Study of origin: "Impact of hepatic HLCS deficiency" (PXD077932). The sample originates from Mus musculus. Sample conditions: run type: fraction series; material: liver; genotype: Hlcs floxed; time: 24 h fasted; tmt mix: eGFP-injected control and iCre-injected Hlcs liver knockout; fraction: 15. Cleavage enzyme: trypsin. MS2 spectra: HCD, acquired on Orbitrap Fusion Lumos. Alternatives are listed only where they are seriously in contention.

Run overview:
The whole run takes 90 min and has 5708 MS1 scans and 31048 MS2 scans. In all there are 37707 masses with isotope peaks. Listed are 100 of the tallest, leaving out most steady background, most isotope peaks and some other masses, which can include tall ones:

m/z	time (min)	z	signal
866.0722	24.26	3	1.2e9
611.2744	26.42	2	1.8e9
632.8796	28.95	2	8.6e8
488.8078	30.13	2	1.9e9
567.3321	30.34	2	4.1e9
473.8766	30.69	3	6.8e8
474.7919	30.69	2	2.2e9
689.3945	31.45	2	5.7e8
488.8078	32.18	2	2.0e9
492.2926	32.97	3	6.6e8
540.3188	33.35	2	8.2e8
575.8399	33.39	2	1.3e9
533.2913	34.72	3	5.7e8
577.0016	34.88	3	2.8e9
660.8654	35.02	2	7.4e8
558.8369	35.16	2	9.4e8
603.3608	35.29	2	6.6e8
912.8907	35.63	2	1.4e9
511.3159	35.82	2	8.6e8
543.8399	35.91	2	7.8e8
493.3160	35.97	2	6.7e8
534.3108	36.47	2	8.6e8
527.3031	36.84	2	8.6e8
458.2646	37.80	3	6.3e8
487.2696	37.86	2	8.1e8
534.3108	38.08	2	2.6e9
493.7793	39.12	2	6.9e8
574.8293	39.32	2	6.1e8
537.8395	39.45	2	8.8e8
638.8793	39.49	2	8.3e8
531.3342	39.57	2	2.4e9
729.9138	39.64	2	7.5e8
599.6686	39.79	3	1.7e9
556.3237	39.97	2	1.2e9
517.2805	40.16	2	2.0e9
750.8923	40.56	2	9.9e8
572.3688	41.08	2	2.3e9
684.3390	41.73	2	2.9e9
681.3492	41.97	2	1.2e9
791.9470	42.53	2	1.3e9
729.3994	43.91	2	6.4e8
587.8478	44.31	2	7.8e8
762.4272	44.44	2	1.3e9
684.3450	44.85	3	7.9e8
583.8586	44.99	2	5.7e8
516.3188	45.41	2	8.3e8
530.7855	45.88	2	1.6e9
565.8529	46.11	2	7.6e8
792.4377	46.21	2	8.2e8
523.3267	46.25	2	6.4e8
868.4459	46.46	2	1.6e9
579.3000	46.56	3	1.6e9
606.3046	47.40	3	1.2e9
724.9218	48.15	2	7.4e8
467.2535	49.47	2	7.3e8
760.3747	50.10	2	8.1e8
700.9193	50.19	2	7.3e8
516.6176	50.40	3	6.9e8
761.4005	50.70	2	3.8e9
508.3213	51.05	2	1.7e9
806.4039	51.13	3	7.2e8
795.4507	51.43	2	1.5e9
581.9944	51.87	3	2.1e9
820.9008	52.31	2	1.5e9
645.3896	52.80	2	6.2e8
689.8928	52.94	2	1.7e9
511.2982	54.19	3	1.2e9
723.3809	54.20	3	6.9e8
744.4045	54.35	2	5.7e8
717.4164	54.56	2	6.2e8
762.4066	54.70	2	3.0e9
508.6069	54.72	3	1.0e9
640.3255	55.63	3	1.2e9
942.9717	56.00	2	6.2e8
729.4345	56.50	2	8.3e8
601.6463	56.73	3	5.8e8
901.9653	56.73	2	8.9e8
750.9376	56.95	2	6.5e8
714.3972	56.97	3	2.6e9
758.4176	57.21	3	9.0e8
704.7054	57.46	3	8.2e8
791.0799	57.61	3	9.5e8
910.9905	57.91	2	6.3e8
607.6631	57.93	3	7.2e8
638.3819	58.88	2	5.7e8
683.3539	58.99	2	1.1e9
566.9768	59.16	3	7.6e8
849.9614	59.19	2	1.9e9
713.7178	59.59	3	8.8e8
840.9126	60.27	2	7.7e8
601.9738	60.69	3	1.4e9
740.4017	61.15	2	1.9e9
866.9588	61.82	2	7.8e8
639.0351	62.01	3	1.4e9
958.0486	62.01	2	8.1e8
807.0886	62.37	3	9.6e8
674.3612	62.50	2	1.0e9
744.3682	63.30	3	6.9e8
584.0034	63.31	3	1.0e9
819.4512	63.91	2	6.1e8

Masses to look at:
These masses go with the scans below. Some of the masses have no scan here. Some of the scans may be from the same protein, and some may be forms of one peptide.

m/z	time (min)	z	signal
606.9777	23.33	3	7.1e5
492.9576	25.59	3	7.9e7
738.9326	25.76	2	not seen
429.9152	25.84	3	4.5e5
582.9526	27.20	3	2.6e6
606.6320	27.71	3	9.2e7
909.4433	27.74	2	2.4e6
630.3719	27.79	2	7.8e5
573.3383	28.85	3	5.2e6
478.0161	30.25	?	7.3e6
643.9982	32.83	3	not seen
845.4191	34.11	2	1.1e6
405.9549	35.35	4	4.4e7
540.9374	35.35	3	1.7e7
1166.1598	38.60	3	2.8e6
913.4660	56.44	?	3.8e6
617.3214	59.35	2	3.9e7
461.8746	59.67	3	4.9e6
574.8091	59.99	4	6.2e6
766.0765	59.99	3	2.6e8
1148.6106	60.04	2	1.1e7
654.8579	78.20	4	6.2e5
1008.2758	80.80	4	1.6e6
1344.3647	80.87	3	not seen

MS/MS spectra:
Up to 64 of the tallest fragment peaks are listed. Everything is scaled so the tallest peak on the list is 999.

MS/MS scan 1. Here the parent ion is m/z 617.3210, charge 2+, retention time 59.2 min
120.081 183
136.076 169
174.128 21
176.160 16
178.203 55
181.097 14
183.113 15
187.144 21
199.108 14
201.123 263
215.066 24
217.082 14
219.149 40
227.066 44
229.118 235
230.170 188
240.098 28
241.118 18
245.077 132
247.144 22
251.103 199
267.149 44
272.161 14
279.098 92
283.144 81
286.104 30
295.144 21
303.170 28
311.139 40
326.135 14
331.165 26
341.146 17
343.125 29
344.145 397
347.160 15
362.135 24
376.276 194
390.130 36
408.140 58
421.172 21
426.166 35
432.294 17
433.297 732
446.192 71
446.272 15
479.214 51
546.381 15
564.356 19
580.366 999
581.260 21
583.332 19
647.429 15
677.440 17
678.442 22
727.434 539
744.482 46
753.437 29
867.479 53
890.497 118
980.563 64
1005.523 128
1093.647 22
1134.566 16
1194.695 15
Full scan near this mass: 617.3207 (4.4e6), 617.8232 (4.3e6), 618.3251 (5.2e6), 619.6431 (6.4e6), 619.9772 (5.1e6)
Marked peaks:
376.276	y1 +K(tmt)
433.297	y2 +G
580.366	y3 +F
727.434	y4 +F
890.497	y5 +Y
1005.523	y6 +D
1134.566	y7 +E
229.118	b2 +VE
344.145	b3 +D
326.135	b3-H2O
201.123	a2
217.082	ED-CO internal
227.066	ED-H2O internal
245.077	ED internal
251.103	DY-CO internal
267.149	FF-CO internal
279.098	DY internal
283.144	YF-CO internal
295.144	FF internal
311.139	YF internal
390.130	EDY-H2O internal
408.140	EDY internal
426.166	DYF internal
120.081	imm. F
136.076	imm. Y
230.170	cleaved tag
Candidate: VEDYFFGK(tmt), 99%

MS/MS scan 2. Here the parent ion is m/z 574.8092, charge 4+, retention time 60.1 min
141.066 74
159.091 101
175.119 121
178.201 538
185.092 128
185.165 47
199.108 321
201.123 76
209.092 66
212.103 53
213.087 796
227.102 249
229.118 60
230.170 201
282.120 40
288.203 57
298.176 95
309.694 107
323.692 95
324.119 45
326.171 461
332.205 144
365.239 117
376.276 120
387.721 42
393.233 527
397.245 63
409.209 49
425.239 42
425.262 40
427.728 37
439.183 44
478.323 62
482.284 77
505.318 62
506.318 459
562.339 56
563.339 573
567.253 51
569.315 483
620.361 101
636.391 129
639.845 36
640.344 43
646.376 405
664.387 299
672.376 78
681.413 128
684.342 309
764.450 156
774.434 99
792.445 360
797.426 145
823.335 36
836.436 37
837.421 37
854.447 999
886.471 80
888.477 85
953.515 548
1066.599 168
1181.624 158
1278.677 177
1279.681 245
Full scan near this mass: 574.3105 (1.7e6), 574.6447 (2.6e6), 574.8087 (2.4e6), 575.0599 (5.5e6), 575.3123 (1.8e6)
Marked peaks:
175.119	y1 +R
288.203	y2 +I
425.262	y3 +H
482.284	y4 +G
569.315	y5 +S
684.342	y6 +D
797.426	y7 +L
854.447	y8 +G
427.728	y8++
953.515	y9 +V
1066.599	y10 +I
1181.624	y11 +D
1278.677	y12 +P
639.845	y12++
393.233	b1 +(tmt)-Y
506.318	b2 +L
563.339	b3 +G
664.387	b4 +T
792.445	b5 +Q
836.436	y8-H2O
837.421	y8-NH3
646.376	b4-H2O
774.434	b5-H2O
365.239	a1
478.323	a2
636.391	a4
764.450	a5
185.092	PD-CO internal
199.108	PE-CO internal
201.123	DI-CO internal
209.092	PE-H2O internal
213.087	PD internal
227.102	PE internal
229.118	DI internal
282.120	SGH internal
326.171	PDI internal
425.239	PDIV internal
439.183	PEPD internal
230.170	cleaved tag
640.344	y12++ 13C
1279.681	y12 13C
Candidate: (tmt)-YLGTQPEPDIVGLDSGHIR, 99%

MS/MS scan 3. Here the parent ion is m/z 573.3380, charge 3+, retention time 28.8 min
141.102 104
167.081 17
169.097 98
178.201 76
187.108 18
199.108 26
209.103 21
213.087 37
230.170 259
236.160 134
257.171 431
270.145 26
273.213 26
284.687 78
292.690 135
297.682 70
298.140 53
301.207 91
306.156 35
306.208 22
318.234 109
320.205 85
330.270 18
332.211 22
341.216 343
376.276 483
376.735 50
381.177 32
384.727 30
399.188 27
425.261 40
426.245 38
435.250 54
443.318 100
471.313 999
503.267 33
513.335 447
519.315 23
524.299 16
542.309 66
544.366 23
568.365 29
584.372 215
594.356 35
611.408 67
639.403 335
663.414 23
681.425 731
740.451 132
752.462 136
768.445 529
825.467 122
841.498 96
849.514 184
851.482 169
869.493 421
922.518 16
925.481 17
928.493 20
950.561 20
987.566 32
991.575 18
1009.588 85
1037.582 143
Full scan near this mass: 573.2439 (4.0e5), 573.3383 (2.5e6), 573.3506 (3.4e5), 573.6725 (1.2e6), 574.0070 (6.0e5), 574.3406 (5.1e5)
Marked peaks:
376.276	y1 +K(tmt)
513.335	y2 +H
257.171	y2++
584.372	y3 +A
292.690	y3++
681.425	y4 +P
341.216	y4++
752.462	y5 +A
376.735	y5++
849.514	y6 +P
425.261	y6++
950.561	y7 +T
301.207	b1 +(tmt)-A
471.313	b2 +K(ac)
236.160	b2++
568.365	b3 +P
284.687	b3++
639.403	b4 +A
320.205	b4++
768.445	b5 +E
384.727	b5++
869.493	b6 +T
435.250	b6++
1037.582	b8 +PA
663.414	y4-H2O
851.482	b6-H2O
426.245	b6-H2O++
273.213	a1
443.318	a2
611.408	a4
740.451	a5
841.498	a6
1009.588	a8
141.102	PA-CO internal
169.097	PA internal
199.108	TP internal
209.103	AH internal
270.145	TPA internal
298.140	PAE internal
306.156	PAH internal
399.188	PAET internal
230.170	cleaved tag
Candidate: (tmt)-AK(ac)PAETPAPAHK(tmt), 90%

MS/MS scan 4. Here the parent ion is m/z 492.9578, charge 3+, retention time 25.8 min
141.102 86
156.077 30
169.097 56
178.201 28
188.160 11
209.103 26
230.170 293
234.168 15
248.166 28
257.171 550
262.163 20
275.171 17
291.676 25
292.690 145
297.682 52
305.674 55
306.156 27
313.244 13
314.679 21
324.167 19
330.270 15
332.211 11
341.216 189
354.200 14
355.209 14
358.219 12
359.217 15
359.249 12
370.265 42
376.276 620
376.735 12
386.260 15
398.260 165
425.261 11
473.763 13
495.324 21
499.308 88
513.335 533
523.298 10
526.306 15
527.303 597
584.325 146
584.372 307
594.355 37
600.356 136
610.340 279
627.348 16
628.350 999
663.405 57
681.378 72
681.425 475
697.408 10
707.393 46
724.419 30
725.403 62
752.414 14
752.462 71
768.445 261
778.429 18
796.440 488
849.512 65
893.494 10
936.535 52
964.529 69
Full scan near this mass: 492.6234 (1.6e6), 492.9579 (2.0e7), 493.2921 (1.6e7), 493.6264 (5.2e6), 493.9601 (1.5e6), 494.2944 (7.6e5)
Against scan 3, this peptide measures about 241.14 Da lighter. Recurring here: scan 3's y3, y3++, y4, y4++, y5, y5++, y6 and y6++. Moved by the same mass: that scan's b4 to 398.260 (b2 here), b5 to 527.303 (b3 here), b6 to 628.350 (b4 here), b8 to 796.440 (b6 here).
Marked peaks:
376.276	y1 +K(tmt)
513.335	y2 +H
257.171	y2++
584.372	y3 +A
292.690	y3++
681.425	y4 +P
341.216	y4++
752.462	y5 +A
376.735	y5++
849.512	y6 +P
425.261	y6++
398.260	b2 +(tmt)-PA
527.303	b3 +E
628.350	b4 +T
725.403	b5 +P
796.440	b6 +A
893.494	b7 +P
964.529	b8 +A
359.249	y1-NH3
495.324	y2-H2O
610.340	b4-H2O
707.393	b5-H2O
778.429	b6-H2O
370.265	a2
499.308	a3
600.356	a4
697.408	a5
768.445	a6
936.535	a8
141.102	PA-CO internal
169.097	PA internal
209.103	AH internal
306.156	PAH internal
230.170	cleaved tag
Candidate: (tmt)-PAETPAPAHK(tmt), 99%

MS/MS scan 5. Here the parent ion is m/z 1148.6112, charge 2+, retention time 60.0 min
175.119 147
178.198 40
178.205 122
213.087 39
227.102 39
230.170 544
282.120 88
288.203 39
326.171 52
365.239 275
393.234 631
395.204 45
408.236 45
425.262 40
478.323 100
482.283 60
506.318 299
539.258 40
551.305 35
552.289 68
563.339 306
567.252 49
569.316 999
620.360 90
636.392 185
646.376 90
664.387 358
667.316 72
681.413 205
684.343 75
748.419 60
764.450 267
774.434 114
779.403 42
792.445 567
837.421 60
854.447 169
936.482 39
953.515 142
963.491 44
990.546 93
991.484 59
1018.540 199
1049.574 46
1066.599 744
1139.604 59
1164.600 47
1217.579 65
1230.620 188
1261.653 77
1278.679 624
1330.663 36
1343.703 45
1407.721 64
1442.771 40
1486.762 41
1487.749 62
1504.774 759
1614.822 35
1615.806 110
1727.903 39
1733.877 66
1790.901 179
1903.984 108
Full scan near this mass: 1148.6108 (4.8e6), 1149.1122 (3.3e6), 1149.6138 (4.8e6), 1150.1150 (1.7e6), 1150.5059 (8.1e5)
Same neutral mass as scan 2, in a different charge state and at about the same time. The peaks in common include that scan's y3, y4, y5, y6, y8, y9, y10 and y12.
Marked peaks:
175.119	y1 +R
288.203	y2 +I
425.262	y3 +H
482.283	y4 +G
569.316	y5 +S
684.343	y6 +D
854.447	y8 +GL
953.515	y9 +V
1066.599	y10 +I
1278.679	y12 +PD
1407.721	y13 +E
1504.774	y14 +P
1733.877	y16 +TQ
1790.901	y17 +G
1903.984	y18 +L
393.234	b1 +(tmt)-Y
506.318	b2 +L
563.339	b3 +G
664.387	b4 +T
792.445	b5 +Q
1018.540	b7 +PE
1230.620	b9 +PD
1343.703	b10 +I
1442.771	b11 +V
1727.903	b14 +GLD
408.236	y3-NH3
551.305	y5-H2O
552.289	y5-NH3
667.316	y6-NH3
837.421	y8-NH3
936.482	y9-NH3
1049.574	y10-NH3
1164.600	y11-NH3
1261.653	y12-NH3
1486.762	y14-H2O
1487.749	y14-NH3
1614.822	y15-H2O
1615.806	y15-NH3
646.376	b4-H2O
774.434	b5-H2O
365.239	a1
478.323	a2
636.392	a4
764.450	a5
990.546	a7
1139.604	precursor-H2O++
213.087	PD internal
227.102	PE internal
282.120	SGH internal
326.171	PDI internal
395.204	SGHI internal
230.170	cleaved tag
Candidate: (tmt)-YLGTQPEPDIVGLDSGHIR, 99%

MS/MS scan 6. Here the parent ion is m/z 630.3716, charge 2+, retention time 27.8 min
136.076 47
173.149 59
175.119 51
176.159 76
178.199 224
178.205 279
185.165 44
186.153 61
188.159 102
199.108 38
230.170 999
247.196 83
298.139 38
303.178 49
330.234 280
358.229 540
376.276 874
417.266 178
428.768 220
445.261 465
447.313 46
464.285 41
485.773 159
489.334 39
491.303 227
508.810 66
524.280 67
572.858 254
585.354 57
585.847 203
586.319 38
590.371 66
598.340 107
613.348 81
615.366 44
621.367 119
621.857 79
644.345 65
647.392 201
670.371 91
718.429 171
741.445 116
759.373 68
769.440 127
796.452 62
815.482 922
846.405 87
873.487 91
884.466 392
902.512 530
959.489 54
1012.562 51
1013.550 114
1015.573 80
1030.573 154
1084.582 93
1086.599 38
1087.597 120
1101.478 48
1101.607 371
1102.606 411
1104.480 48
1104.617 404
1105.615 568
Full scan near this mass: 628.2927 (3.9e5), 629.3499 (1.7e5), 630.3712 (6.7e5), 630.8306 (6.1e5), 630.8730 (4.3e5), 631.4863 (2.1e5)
Marked peaks:
376.276	y1 +K(tmt)
491.303	y2 +D
590.371	y3 +V
647.392	y4 +G
718.429	y5 +A
815.482	y6 +P
902.512	y7 +S
358.229	b1 +(tmt)-Q
445.261	b2 +S
613.348	b4 +PA
670.371	b5 +G
769.440	b6 +V
884.466	b7 +D
330.234	a1
417.266	a2
585.354	a4
741.445	a6
621.367	precursor-H2O++
621.857	precursor-NH3++
230.170	cleaved tag
Candidate: (tmt)-QSPAGVDK(tmt), 99%

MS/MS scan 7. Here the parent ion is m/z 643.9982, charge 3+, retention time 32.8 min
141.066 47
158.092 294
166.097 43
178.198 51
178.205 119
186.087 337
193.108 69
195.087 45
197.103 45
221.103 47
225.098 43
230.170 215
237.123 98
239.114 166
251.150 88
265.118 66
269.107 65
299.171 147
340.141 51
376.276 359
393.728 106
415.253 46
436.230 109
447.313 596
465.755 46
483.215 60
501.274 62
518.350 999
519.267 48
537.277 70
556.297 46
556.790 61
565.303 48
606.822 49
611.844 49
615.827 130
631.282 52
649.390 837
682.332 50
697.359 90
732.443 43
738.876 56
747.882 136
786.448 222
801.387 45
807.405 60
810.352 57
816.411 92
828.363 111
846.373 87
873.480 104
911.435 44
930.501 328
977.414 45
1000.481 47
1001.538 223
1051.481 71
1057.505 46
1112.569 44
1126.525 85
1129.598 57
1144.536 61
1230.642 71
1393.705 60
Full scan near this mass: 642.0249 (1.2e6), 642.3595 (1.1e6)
Marked peaks:
376.276	y1 +K(tmt)
447.313	y2 +A
518.350	y3 +A
649.390	y4 +M
786.448	y5 +H
393.728	y5++
873.480	y6 +S
930.501	y7 +G
465.755	y7++
1001.538	y8 +A
501.274	y8++
1129.598	y9 +Q
565.303	y9++
1230.642	y10 +T
615.827	y10++
1393.705	y11 +Y
697.359	y11++
747.882	y12++ +T
816.411	y13++ +H
186.087	b2 +NA
299.171	b3 +I
436.230	b4 +H
537.277	b5 +T
801.387	b7 +YT
1000.481	b9 +QA
1057.505	b10 +G
1144.536	b11 +S
1112.569	y9-NH3
556.297	y9-H2O++
556.790	y9-NH3++
606.822	y10-H2O++
738.876	y12-H2O++
807.405	y13-H2O++
519.267	b5-H2O
682.332	b6-H2O
911.435	b8-H2O
1126.525	b11-H2O
158.092	a2
197.103	SH-CO internal
221.103	HT-H2O internal
225.098	SH internal
237.123	TY-CO internal
239.114	HT internal
251.150	IH internal
265.118	TY internal
269.107	HM internal
340.141	HMA internal
230.170	cleaved tag
Candidate: NAIHTYTQAGSHMAAK(tmt), 99%

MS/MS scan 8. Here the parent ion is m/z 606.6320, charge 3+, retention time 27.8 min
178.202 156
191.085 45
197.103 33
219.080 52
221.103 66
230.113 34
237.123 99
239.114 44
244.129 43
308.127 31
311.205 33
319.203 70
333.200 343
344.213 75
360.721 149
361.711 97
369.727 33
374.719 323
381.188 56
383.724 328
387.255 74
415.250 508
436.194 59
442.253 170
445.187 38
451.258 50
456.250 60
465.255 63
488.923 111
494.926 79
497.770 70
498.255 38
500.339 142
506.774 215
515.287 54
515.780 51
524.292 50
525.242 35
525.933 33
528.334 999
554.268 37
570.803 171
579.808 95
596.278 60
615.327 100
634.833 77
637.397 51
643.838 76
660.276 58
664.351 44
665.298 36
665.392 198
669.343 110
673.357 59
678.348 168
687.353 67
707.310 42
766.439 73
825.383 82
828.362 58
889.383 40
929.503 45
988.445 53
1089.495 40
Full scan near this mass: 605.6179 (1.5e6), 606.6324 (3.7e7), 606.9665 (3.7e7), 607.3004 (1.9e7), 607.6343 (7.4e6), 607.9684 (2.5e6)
Marked peaks:
308.127	y3 +M(ox)AA
445.187	y4 +H
660.276	y7 +AGS
889.383	y9 +TQ
344.213	b1 +(tmt)-N
415.250	b2 +A
528.334	b3 +I
665.392	b4 +H
333.200	b4++
766.439	b5 +T
383.724	b5++
929.503	b6 +Y
465.255	b6++
515.780	b7++ +T
579.808	b8++ +Q
615.327	b9++ +A
643.838	b10++ +G
687.353	b11++ +S
244.129	y3-CH4SO
381.188	y4-CH4SO
525.242	y6-CH4SO
596.278	y7-CH4SO
825.383	y9-CH4SO
436.194	y9-H2O++
988.445	y10-CH4SO
1089.495	y11-CH4SO
374.719	b5-H2O++
456.250	b6-H2O++
506.774	b7-H2O++
570.803	b8-H2O++
634.833	b10-H2O++
678.348	b11-H2O++
387.255	a2
500.339	a3
637.397	a4
191.085	M(ox)A-CO internal
219.080	M(ox)A internal
221.103	HT-H2O internal
230.113	TQ internal
239.114	HT internal
Candidate: (tmt)-NAIHTYTQAGSHM(ox)AA, 98%

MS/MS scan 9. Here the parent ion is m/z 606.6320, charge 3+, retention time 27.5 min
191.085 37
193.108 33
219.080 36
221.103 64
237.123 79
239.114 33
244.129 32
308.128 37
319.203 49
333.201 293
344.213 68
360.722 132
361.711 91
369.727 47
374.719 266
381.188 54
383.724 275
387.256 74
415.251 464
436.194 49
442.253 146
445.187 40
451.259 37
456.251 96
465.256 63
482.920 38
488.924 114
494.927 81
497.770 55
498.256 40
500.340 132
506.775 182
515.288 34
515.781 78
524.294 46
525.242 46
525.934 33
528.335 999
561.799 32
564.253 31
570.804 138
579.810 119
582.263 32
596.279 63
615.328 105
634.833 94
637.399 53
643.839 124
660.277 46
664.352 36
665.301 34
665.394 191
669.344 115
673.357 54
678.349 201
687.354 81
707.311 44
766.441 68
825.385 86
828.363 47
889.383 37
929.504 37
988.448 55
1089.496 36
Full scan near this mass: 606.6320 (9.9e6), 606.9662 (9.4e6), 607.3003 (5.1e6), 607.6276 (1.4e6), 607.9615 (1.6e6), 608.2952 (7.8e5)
The same precursor as scan 8 and at about the same time. The peaks in common include that scan's b8++, b9++, b10++, b11++, y3, y4, y7 and y9.
Marked peaks:
308.128	y3 +M(ox)AA
445.187	y4 +H
660.277	y7 +AGS
889.383	y9 +TQ
344.213	b1 +(tmt)-N
415.251	b2 +A
528.335	b3 +I
665.394	b4 +H
333.201	b4++
766.441	b5 +T
383.724	b5++
929.504	b6 +Y
465.256	b6++
515.781	b7++ +T
579.810	b8++ +Q
615.328	b9++ +A
643.839	b10++ +G
687.354	b11++ +S
244.129	y3-CH4SO
381.188	y4-CH4SO
525.242	y6-CH4SO
596.279	y7-CH4SO
825.385	y9-CH4SO
436.194	y9-H2O++
988.448	y10-CH4SO
1089.496	y11-CH4SO
374.719	b5-H2O++
456.251	b6-H2O++
506.775	b7-H2O++
570.804	b8-H2O++
634.833	b10-H2O++
678.349	b11-H2O++
387.256	a2
500.340	a3
637.399	a4
191.085	M(ox)A-CO internal
219.080	M(ox)A internal
221.103	HT-H2O internal
239.114	HT internal
Candidate: (tmt)-NAIHTYTQAGSHM(ox)AA, 98%

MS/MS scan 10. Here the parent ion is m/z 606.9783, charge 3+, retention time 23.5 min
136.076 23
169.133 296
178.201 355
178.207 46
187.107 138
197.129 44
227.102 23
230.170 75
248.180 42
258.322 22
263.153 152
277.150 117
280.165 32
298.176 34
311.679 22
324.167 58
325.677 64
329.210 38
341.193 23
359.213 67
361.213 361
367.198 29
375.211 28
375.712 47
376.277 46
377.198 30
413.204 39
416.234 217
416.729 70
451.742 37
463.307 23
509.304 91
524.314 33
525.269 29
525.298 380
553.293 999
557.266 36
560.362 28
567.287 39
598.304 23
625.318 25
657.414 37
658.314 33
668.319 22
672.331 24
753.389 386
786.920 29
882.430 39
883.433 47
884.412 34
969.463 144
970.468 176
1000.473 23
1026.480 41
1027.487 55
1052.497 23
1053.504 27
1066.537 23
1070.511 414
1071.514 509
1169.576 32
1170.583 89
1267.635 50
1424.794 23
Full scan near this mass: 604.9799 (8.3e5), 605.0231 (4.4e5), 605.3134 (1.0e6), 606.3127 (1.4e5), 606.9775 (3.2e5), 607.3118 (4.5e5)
Marked peaks:
187.107	y2 +PA
413.204	y4 +PE
753.389	y7 +PSR
377.198	y7++
882.430	y8 +E
969.463	y9 +S
1070.511	y10 +T
1169.576	y11 +V
359.213	b1 +(tmt)-E
416.234	b2 +G
553.293	b3 +H
277.150	b3++
325.677	b4++ +P
375.211	b5++ +V
1066.537	b8 +TSE
1052.497	y10-H2O
416.729	b6-H2O++
525.298	a3
169.133	PV-CO internal
197.129	PV internal
227.102	EP internal
280.165	PVT-H2O internal
298.176	PVT internal
341.193	PSR internal
567.287	PSRPE internal
230.170	cleaved tag
970.468	y9 13C
1053.504	y10-H2O 13C
1071.514	y10 13C
Candidate: (tmt)-EGHPVTSEPSRPEPA, 99%

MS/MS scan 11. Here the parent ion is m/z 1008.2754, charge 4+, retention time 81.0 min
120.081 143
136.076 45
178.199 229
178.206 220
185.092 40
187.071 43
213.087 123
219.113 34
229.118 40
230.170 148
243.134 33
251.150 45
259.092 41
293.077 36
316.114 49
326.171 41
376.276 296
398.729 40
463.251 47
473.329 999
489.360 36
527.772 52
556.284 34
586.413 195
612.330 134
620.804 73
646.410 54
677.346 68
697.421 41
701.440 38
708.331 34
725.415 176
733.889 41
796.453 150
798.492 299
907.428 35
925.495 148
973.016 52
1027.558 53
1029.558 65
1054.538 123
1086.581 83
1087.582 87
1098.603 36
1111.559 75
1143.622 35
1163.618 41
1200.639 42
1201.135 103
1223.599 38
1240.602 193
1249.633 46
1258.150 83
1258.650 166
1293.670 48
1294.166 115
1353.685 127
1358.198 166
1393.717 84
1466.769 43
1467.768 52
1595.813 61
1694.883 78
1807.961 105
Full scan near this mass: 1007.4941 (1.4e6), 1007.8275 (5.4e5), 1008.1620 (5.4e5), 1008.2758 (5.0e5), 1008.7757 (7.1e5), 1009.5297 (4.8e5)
Marked peaks:
376.276	y1 +K(tmt)
473.329	y2 +P
586.413	y3 +I
701.440	y4 +D
798.492	y5 +P
1027.558	y7 +DN
1098.603	y8 +A
612.330	b6
725.415	b7 +L
796.453	b8 +A
925.495	b9 +E
1054.538	b10 +E
1111.559	b11 +G
1240.602	b12 +E
1353.685	b13 +L
1466.769	b14 +I
1595.813	b15 +E
1694.883	b16 +V
1807.961	b17 +I
973.016	b18++ +H
1029.558	b19++ +L
1086.581	b20++ +N
1200.639	b22++ +LD
1258.150	b23++ +D
1293.670	b24++ +A
1249.633	b23-NH3++
697.421	a7
185.092	PD-CO internal
187.071	EG internal
213.087	PD internal
219.113	AF internal
229.118	EV internal
243.134	EL internal
251.150	IH internal
259.092	EE internal
316.114	EEG internal
326.171	PDI internal
120.081	imm. F
230.170	cleaved tag
1201.135	b22++ 13C
1258.650	b23++ 13C
1294.166	b24++ 13C
1467.768	b14 13C
Candidate: (tmt)-GGPGGGLAEEGELIEVIHLNLDDAQAFADNPDIPK(tmt), 99%

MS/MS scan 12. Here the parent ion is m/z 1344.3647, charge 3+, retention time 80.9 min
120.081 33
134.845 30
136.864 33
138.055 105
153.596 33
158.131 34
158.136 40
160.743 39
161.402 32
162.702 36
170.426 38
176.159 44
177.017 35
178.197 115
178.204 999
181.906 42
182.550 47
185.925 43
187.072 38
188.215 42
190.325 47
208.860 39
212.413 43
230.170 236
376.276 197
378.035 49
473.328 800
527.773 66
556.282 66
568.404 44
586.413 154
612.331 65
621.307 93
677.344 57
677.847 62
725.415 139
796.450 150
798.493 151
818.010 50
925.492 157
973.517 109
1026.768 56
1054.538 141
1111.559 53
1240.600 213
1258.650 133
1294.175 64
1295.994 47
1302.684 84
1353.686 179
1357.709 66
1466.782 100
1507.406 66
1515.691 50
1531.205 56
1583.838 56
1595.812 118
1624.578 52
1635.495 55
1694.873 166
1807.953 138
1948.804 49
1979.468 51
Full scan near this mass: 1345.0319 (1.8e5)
Marked peaks:
376.276	y1 +K(tmt)
473.328	y2 +P
586.413	y3 +I
798.493	y5 +PD
612.331	b6
725.415	b7 +L
796.450	b8 +A
925.492	b9 +E
1054.538	b10 +E
1111.559	b11 +G
1240.600	b12 +E
1353.686	b13 +L
1466.782	b14 +I
1595.812	b15 +E
1694.873	b16 +V
1807.953	b17 +I
568.404	y3-H2O
187.072	EG internal
120.081	imm. F
230.170	cleaved tag
Candidate: (tmt)-GGPGGGLAEEGELIEVIHLNLDDAQAFADNPDIPK(tmt) via the M+1 peak, 75%; or (tmt)-GGPGGGLAEEGELIEVIHLN(deam)LDDAQAFADNPDIPK(tmt), 20%
The extra dalton could be deamidation or an isotope peak.

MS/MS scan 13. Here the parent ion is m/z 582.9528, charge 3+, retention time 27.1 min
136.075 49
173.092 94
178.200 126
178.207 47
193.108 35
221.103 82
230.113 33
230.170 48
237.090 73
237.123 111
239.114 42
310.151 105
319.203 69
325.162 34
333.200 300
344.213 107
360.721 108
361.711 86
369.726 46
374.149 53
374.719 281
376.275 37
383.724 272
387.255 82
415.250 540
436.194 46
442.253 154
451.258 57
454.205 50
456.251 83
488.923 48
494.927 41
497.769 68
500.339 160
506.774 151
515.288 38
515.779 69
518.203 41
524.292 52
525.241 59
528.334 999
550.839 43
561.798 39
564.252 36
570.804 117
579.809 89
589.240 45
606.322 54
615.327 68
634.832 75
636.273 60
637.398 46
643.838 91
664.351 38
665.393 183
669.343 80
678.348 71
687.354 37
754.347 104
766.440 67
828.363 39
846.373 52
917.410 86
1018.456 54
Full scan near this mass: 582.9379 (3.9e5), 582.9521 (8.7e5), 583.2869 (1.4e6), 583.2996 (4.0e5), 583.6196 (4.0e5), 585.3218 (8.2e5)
Compared with scan 8, this peptide measures about 71.04 Da lighter. Recurring here: that scan's b4++, b5, b5++, b7++, b8++, b9++, b10++ and b11++. Moved by the same mass: scan 8's y3 to 237.090 (y2 here), y4 to 374.149 (y3 here), y7 to 589.240 (y6 here).
Marked peaks:
237.090	y2 +M(ox)A
374.149	y3 +H
518.203	y5 +GS
589.240	y6 +A
344.213	b1 +(tmt)-N
415.250	b2 +A
528.334	b3 +I
665.393	b4 +H
333.200	b4++
766.440	b5 +T
383.724	b5++
515.779	b7++ +YT
579.809	b8++ +Q
615.327	b9++ +A
643.838	b10++ +G
687.354	b11++ +S
173.092	y2-CH4SO
310.151	y3-CH4SO
454.205	y5-CH4SO
525.241	y6-CH4SO
754.347	y8-CH4SO
917.410	y9-CH4SO
1018.456	y10-CH4SO
374.719	b5-H2O++
456.251	b6-H2O++
506.774	b7-H2O++
570.804	b8-H2O++
606.322	b9-H2O++
634.832	b10-H2O++
678.348	b11-H2O++
387.255	a2
500.339	a3
637.398	a4
221.103	HT-H2O internal
230.113	TQ internal
239.114	HT internal
136.075	imm. Y
230.170	cleaved tag
Candidate: (tmt)-NAIHTYTQAGSHM(ox)A, 99%

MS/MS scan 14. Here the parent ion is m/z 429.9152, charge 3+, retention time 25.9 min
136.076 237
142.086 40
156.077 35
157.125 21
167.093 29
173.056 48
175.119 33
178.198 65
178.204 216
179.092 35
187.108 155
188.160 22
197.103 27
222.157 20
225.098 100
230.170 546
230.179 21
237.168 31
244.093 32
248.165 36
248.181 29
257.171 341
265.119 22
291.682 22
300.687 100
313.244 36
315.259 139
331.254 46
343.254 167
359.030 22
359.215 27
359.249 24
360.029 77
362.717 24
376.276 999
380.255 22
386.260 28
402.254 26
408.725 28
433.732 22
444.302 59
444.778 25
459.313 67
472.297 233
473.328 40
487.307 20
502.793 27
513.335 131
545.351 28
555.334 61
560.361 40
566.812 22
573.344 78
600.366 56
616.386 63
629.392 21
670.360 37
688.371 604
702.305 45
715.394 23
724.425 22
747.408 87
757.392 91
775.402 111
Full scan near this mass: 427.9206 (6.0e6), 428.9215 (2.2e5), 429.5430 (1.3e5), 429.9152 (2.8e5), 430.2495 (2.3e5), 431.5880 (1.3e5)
Marked peaks:
376.276	y1 +K(tmt)
513.335	y2 +H
257.171	y2++
600.366	y3 +S
300.687	y3++
715.394	y4 +D
408.725	y5++ +T
343.254	b1 +(tmt)-I
472.297	b2 +E
573.344	b3 +T
688.371	b4 +D
775.402	b5 +S
359.249	y1-NH3
291.682	y3-H2O++
555.334	b3-H2O
670.360	b4-H2O
757.392	b5-H2O
315.259	a1
444.302	a2
545.351	a3
747.408	a5
197.103	SH-CO internal
225.098	SH internal
230.170	cleaved tag
Candidate: (tmt)-IETDSHK(tmt), 99%

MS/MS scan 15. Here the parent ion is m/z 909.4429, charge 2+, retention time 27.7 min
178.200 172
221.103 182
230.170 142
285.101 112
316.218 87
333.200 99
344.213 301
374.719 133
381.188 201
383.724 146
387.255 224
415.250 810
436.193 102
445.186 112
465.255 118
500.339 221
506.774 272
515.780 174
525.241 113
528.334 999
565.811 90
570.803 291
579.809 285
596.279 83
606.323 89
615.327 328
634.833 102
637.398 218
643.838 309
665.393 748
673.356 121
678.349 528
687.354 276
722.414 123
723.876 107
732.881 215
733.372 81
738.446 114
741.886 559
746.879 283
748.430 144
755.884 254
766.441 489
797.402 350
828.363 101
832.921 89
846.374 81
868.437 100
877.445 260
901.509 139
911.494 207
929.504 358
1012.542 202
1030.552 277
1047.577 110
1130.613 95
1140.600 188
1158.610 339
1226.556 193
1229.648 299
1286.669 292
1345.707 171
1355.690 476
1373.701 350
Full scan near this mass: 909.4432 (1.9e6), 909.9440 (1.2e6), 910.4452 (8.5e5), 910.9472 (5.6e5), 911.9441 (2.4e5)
The same neutral mass as scan 8, in a different charge state and at about the same time. The peaks in common include that scan's b5, b6, b7++, b8++, b9++, b10++, b11++ and y4.
Marked peaks:
445.186	y4
344.213	b1 +(tmt)-N
415.250	b2 +A
528.334	b3 +I
665.393	b4 +H
766.441	b5 +T
929.504	b6 +Y
1030.552	b7 +T
515.780	b7++
1158.610	b8 +Q
579.809	b8++
1229.648	b9 +A
615.327	b9++
1286.669	b10 +G
643.838	b10++
1373.701	b11 +S
687.354	b11++
755.884	b12++ +H
381.188	y4-CH4SO
525.241	y6-CH4SO
596.279	y7-CH4SO
436.193	y9-H2O++
1226.556	y12-CH4SO
748.430	b5-H2O
911.494	b6-H2O
1012.542	b7-H2O
506.774	b7-H2O++
1140.600	b8-H2O
570.803	b8-H2O++
606.323	b9-H2O++
634.833	b10-H2O++
1355.690	b11-H2O
678.349	b11-H2O++
746.879	b12-H2O++
316.218	a1
387.255	a2
500.339	a3
637.398	a4
738.446	a5
901.509	a6
1130.613	a8
1345.707	a11
877.445	precursor-CH4SO++
285.101	HM(ox) internal
230.170	cleaved tag
Candidate: (tmt)-NAIHTYTQAGSHM(ox)AA, 99%

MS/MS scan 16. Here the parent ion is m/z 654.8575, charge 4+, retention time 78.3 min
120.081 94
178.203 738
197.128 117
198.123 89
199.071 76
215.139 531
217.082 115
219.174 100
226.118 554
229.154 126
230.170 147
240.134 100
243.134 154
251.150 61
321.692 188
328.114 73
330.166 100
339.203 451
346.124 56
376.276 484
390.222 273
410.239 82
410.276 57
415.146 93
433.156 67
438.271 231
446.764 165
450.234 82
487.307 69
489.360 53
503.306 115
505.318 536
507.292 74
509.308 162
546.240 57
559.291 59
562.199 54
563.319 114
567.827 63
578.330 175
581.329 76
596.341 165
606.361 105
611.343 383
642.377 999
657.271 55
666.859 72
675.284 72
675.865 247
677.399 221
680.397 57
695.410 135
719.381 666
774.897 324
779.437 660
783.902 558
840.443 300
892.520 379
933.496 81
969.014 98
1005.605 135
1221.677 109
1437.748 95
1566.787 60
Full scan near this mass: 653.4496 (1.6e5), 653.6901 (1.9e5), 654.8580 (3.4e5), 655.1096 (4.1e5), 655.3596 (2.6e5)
Marked peaks:
376.276	y1 +K(tmt)
505.318	y2 +E
642.377	y3 +H
321.692	y3++
779.437	y4 +H
390.222	y4++
892.520	y5 +L
446.764	y5++
1005.605	y6 +I
503.306	y6++
567.827	y7++ +E
1221.677	y8 +S
611.343	y8++
675.865	y9++ +E
1437.748	y10 +S
719.381	y10++
1566.787	y11 +E
783.902	y11++
840.443	y12++ +I
933.496	y14++ +SV
969.014	y15++ +A
243.134	b2 +EL
581.329	b5 +PQL
680.397	b6 +V
487.307	y2-H2O
666.859	y9-H2O++
774.897	y11-H2O++
450.234	b4-H2O
563.319	b5-H2O
215.139	a2
198.123	PQ-CO internal
199.071	ES-H2O internal
217.082	ES internal
226.118	PQ internal
251.150	LH internal
328.114	ESE-H2O internal
330.166	IES internal
339.203	LPQ internal
346.124	ESE internal
433.156	ESES internal
438.271	PQLV internal
509.308	PQLVA internal
596.341	PQLVAS internal
230.170	cleaved tag
Candidate: ELPQLVASVIESESEILHHEK(tmt), 99%

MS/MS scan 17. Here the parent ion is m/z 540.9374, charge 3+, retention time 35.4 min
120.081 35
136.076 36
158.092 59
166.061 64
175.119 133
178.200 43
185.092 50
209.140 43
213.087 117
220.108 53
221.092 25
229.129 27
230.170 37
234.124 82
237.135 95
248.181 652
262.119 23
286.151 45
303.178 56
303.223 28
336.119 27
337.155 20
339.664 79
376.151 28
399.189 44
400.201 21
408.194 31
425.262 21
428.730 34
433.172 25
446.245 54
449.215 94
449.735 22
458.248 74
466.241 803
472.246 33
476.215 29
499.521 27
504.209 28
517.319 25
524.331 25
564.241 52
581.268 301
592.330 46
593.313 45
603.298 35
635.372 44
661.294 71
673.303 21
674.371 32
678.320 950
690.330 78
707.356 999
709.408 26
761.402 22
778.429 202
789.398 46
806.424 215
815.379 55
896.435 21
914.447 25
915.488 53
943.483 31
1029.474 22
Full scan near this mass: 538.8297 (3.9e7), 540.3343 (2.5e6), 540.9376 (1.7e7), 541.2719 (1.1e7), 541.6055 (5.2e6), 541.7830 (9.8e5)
Marked peaks:
175.119	y1 +R
303.178	y3 +GA
466.241	y4 +Y
581.268	y5 +D
678.320	y6 +P
339.664	y6++
815.379	y7 +H
408.194	y7++
914.447	y8 +V
1029.474	y9 +D
592.330	b3 +(tmt)-NFT
707.356	b4 +D
806.424	b5 +V
943.483	b6 +H
472.246	b6++
158.092	y1-NH3
229.129	y2-NH3
286.151	y3-NH3
449.215	y4-NH3
564.241	y5-NH3
661.294	y6-NH3
399.189	y7-H2O++
896.435	y8-H2O
690.330	b4-NH3
789.398	b5-NH3
778.429	a5
915.488	a6
185.092	PD-CO internal
209.140	VH-CO internal
213.087	PD internal
221.092	YG internal
237.135	VH internal
336.119	DYG internal
376.151	PDY internal
433.172	PDYG internal
504.209	PDYGA internal
120.081	imm. F
136.076	imm. Y
230.170	cleaved tag
Candidate: (tmt)-NFTDVHPDYGAR, 99%

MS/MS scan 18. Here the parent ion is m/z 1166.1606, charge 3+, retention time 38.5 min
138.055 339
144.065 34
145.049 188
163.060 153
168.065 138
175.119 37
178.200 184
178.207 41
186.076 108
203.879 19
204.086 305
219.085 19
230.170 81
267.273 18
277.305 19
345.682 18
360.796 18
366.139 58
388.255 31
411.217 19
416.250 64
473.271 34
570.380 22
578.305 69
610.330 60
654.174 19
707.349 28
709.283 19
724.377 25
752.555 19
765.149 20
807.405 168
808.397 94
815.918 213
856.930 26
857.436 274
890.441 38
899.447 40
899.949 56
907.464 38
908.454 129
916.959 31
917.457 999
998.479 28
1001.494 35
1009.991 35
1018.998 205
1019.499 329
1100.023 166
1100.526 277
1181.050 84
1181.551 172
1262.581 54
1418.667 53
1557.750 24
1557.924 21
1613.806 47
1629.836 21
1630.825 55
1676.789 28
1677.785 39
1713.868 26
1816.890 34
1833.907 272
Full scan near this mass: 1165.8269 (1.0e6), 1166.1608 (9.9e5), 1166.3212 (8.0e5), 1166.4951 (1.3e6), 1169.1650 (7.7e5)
Marked peaks:
175.119	y1 +R
578.305	y4 +FQQ
707.349	y5 +E
808.397	y6 +T
907.464	y7 +V
416.250	b1 +(tmt)-W
473.271	b2 +G
610.330	b3 +H
724.377	b4 +N
890.441	y7-NH3
388.255	a1
138.055	ox HexNAc fragment
144.065	ox HexNAc fragment
168.065	ox HexNAc-2H2O
186.076	ox HexNAc-H2O
204.086	ox HexNAc
366.139	ox HexHexNAc
815.918	Y0++
917.457	Y1++
1018.998	Y2++
1100.023	Y3++
1181.050	Y4++
1630.825	Y0
1833.907	Y1
230.170	cleaved tag
1019.499	Y2++ 13C
1100.526	Y3++ 13C
1181.551	Y4++ 13C
Candidate: (tmt)-WGHN(HexNAc2Hex9)VTEFQQR via the M+1 peak, 90%

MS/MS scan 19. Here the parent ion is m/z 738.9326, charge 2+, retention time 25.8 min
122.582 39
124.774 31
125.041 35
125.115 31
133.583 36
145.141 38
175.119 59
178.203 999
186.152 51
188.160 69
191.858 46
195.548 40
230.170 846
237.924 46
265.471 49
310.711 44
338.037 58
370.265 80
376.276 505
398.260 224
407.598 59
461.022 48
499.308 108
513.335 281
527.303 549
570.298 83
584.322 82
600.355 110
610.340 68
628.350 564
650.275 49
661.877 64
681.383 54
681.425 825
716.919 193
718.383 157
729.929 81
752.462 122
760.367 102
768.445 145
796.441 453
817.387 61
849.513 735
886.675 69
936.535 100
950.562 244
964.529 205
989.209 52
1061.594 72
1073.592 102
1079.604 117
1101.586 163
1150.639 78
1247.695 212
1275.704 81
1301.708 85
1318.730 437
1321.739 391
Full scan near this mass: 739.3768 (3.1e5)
Same neutral mass as scan 4, in a different charge state and at about the same time. Recurring here: scan 4's b4, b6, b8, y1, y2, y4, y5 and y6.
Marked peaks:
376.276	y1 +K(tmt)
513.335	y2 +H
681.425	y4 +PA
752.462	y5 +A
849.513	y6 +P
950.562	y7 +T
1079.604	y8 +E
1150.639	y9 +A
398.260	b2 +(tmt)-PA
527.303	b3 +E
628.350	b4 +T
796.441	b6 +PA
964.529	b8 +PA
1101.586	b9 +H
1061.594	y8-H2O
610.340	b4-H2O
370.265	a2
499.308	a3
600.355	a4
768.445	a6
936.535	a8
1073.592	a9
729.929	precursor-H2O++
230.170	cleaved tag
Candidate: (tmt)-PAETPAPAHK(tmt), 99%

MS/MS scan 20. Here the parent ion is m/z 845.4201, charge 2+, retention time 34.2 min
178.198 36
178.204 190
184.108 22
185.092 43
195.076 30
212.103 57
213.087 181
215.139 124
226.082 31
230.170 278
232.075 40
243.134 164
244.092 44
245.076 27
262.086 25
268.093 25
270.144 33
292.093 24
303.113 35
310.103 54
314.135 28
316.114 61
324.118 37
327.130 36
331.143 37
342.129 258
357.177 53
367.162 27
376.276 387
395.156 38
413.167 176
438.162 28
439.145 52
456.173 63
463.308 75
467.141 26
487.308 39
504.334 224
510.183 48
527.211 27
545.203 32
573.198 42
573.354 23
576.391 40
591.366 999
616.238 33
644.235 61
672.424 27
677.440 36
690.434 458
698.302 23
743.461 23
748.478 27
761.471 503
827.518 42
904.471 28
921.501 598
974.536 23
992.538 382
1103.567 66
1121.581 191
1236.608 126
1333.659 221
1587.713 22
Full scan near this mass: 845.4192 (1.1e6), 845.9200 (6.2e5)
Marked peaks:
376.276	y1 +K(tmt)
504.334	y2 +Q
591.366	y3 +S
690.434	y4 +V
761.471	y5 +A
921.501	y6 +C(cam)
992.538	y7 +A
1121.581	y8 +E
1236.608	y9 +D
1333.659	y10 +P
243.134	b2 +LE
357.177	b3 +N
698.302	b6 +PDE
487.308	y2-NH3
573.354	y3-H2O
672.424	y4-H2O
743.461	y5-H2O
904.471	y6-NH3
974.536	y7-H2O
1103.567	y8-H2O
215.139	a2
184.108	NP-CO internal
185.092	PD-CO internal
212.103	NP internal
213.087	PD internal
226.082	EN-H2O internal
232.075	AC(cam) internal
244.092	EN internal
245.076	DE internal
303.113	AC(cam)A internal
316.114	DEA internal
324.118	PDE-H2O internal
327.130	NPD internal
331.143	C(cam)AV internal
342.129	PDE internal
413.167	PDEA internal
456.173	ENPD internal
573.198	PDEAC(cam) internal
644.235	PDEAC(cam)A internal
230.170	cleaved tag
Candidate: LENPDEAC(cam)AVSQK(tmt), 99%

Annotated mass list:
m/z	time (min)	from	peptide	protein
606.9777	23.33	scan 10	(tmt)-EGHPVTSEPSRPEPA	Tst
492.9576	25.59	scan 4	(tmt)-PAETPAPAHK(tmt)	Dlst
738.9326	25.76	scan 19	(tmt)-PAETPAPAHK(tmt)	Dlst
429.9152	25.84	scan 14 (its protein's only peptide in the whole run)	(tmt)-IETDSHK(tmt)	Masp2 (rests on one peptide)
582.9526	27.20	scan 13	(tmt)-NAIHTYTQAGSHM(ox)A	Cat
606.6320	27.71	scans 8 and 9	(tmt)-NAIHTYTQAGSHM(ox)AA	Cat
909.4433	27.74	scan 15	(tmt)-NAIHTYTQAGSHM(ox)AA	Cat
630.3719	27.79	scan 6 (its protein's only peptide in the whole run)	(tmt)-QSPAGVDK(tmt)	Helb (rests on one peptide)
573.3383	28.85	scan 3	(tmt)-AK(ac)PAETPAPAHK(tmt)	Dlst
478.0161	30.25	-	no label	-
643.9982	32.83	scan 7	NAIHTYTQAGSHMAAK(tmt)	Cat
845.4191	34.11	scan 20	LENPDEAC(cam)AVSQK(tmt)	Ubr4
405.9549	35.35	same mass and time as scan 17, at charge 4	(tmt)-NFTDVHPDYGAR	Cat
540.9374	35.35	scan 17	(tmt)-NFTDVHPDYGAR	Cat
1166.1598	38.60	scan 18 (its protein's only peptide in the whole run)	(tmt)-WGHN(HexNAc2Hex9)VTEFQQR via the M+1 peak	Ero1a (rests on one peptide)
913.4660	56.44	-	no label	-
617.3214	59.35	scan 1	VEDYFFGK(tmt)	Erap1
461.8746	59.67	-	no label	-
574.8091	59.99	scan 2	(tmt)-YLGTQPEPDIVGLDSGHIR	Tst
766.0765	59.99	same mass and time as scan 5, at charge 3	(tmt)-YLGTQPEPDIVGLDSGHIR	Tst
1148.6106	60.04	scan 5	(tmt)-YLGTQPEPDIVGLDSGHIR	Tst
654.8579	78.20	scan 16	ELPQLVASVIESESEILHHEK(tmt)	Ubr4
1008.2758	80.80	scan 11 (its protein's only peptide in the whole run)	(tmt)-GGPGGGLAEEGELIEVIHLNLDDAQAFADNPDIPK(tmt)	Nudt14 (rests on one peptide)
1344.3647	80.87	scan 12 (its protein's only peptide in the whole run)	(tmt)-GGPGGGLAEEGELIEVIHLNLDDAQAFADNPDIPK(tmt) via the M+1 peak (uncertain)	Nudt14 (rests on one peptide)

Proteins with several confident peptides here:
- Scans 2, 5 and 10: 2 peptides of Thiosulfate sulfurtransferase (Tst, P52196). These scans cover residues 137-151 and 188-206 of its 297 residues.
- Scans 3, 4 and 19: 2 peptides of Dihydrolipoyllysine-residue succinyltransferase component of 2-oxoglutarate dehydrogenase complex, mitochondrial (Dlst, Q9D2G2). These scans cover residues 154-165 of its 454 residues.
- Scans 7, 8, 9, 13, 15 and 17: 4 peptides of Catalase (Cat, P24270). These scans cover residues 481-492 and 507-522 of its 527 residues.
- Scans 16 and 20: 2 peptides of E3 ubiquitin-protein ligase UBR4 (Ubr4, A2AN08). These scans cover residues 48-68 and 115-127 of its 5180 residues.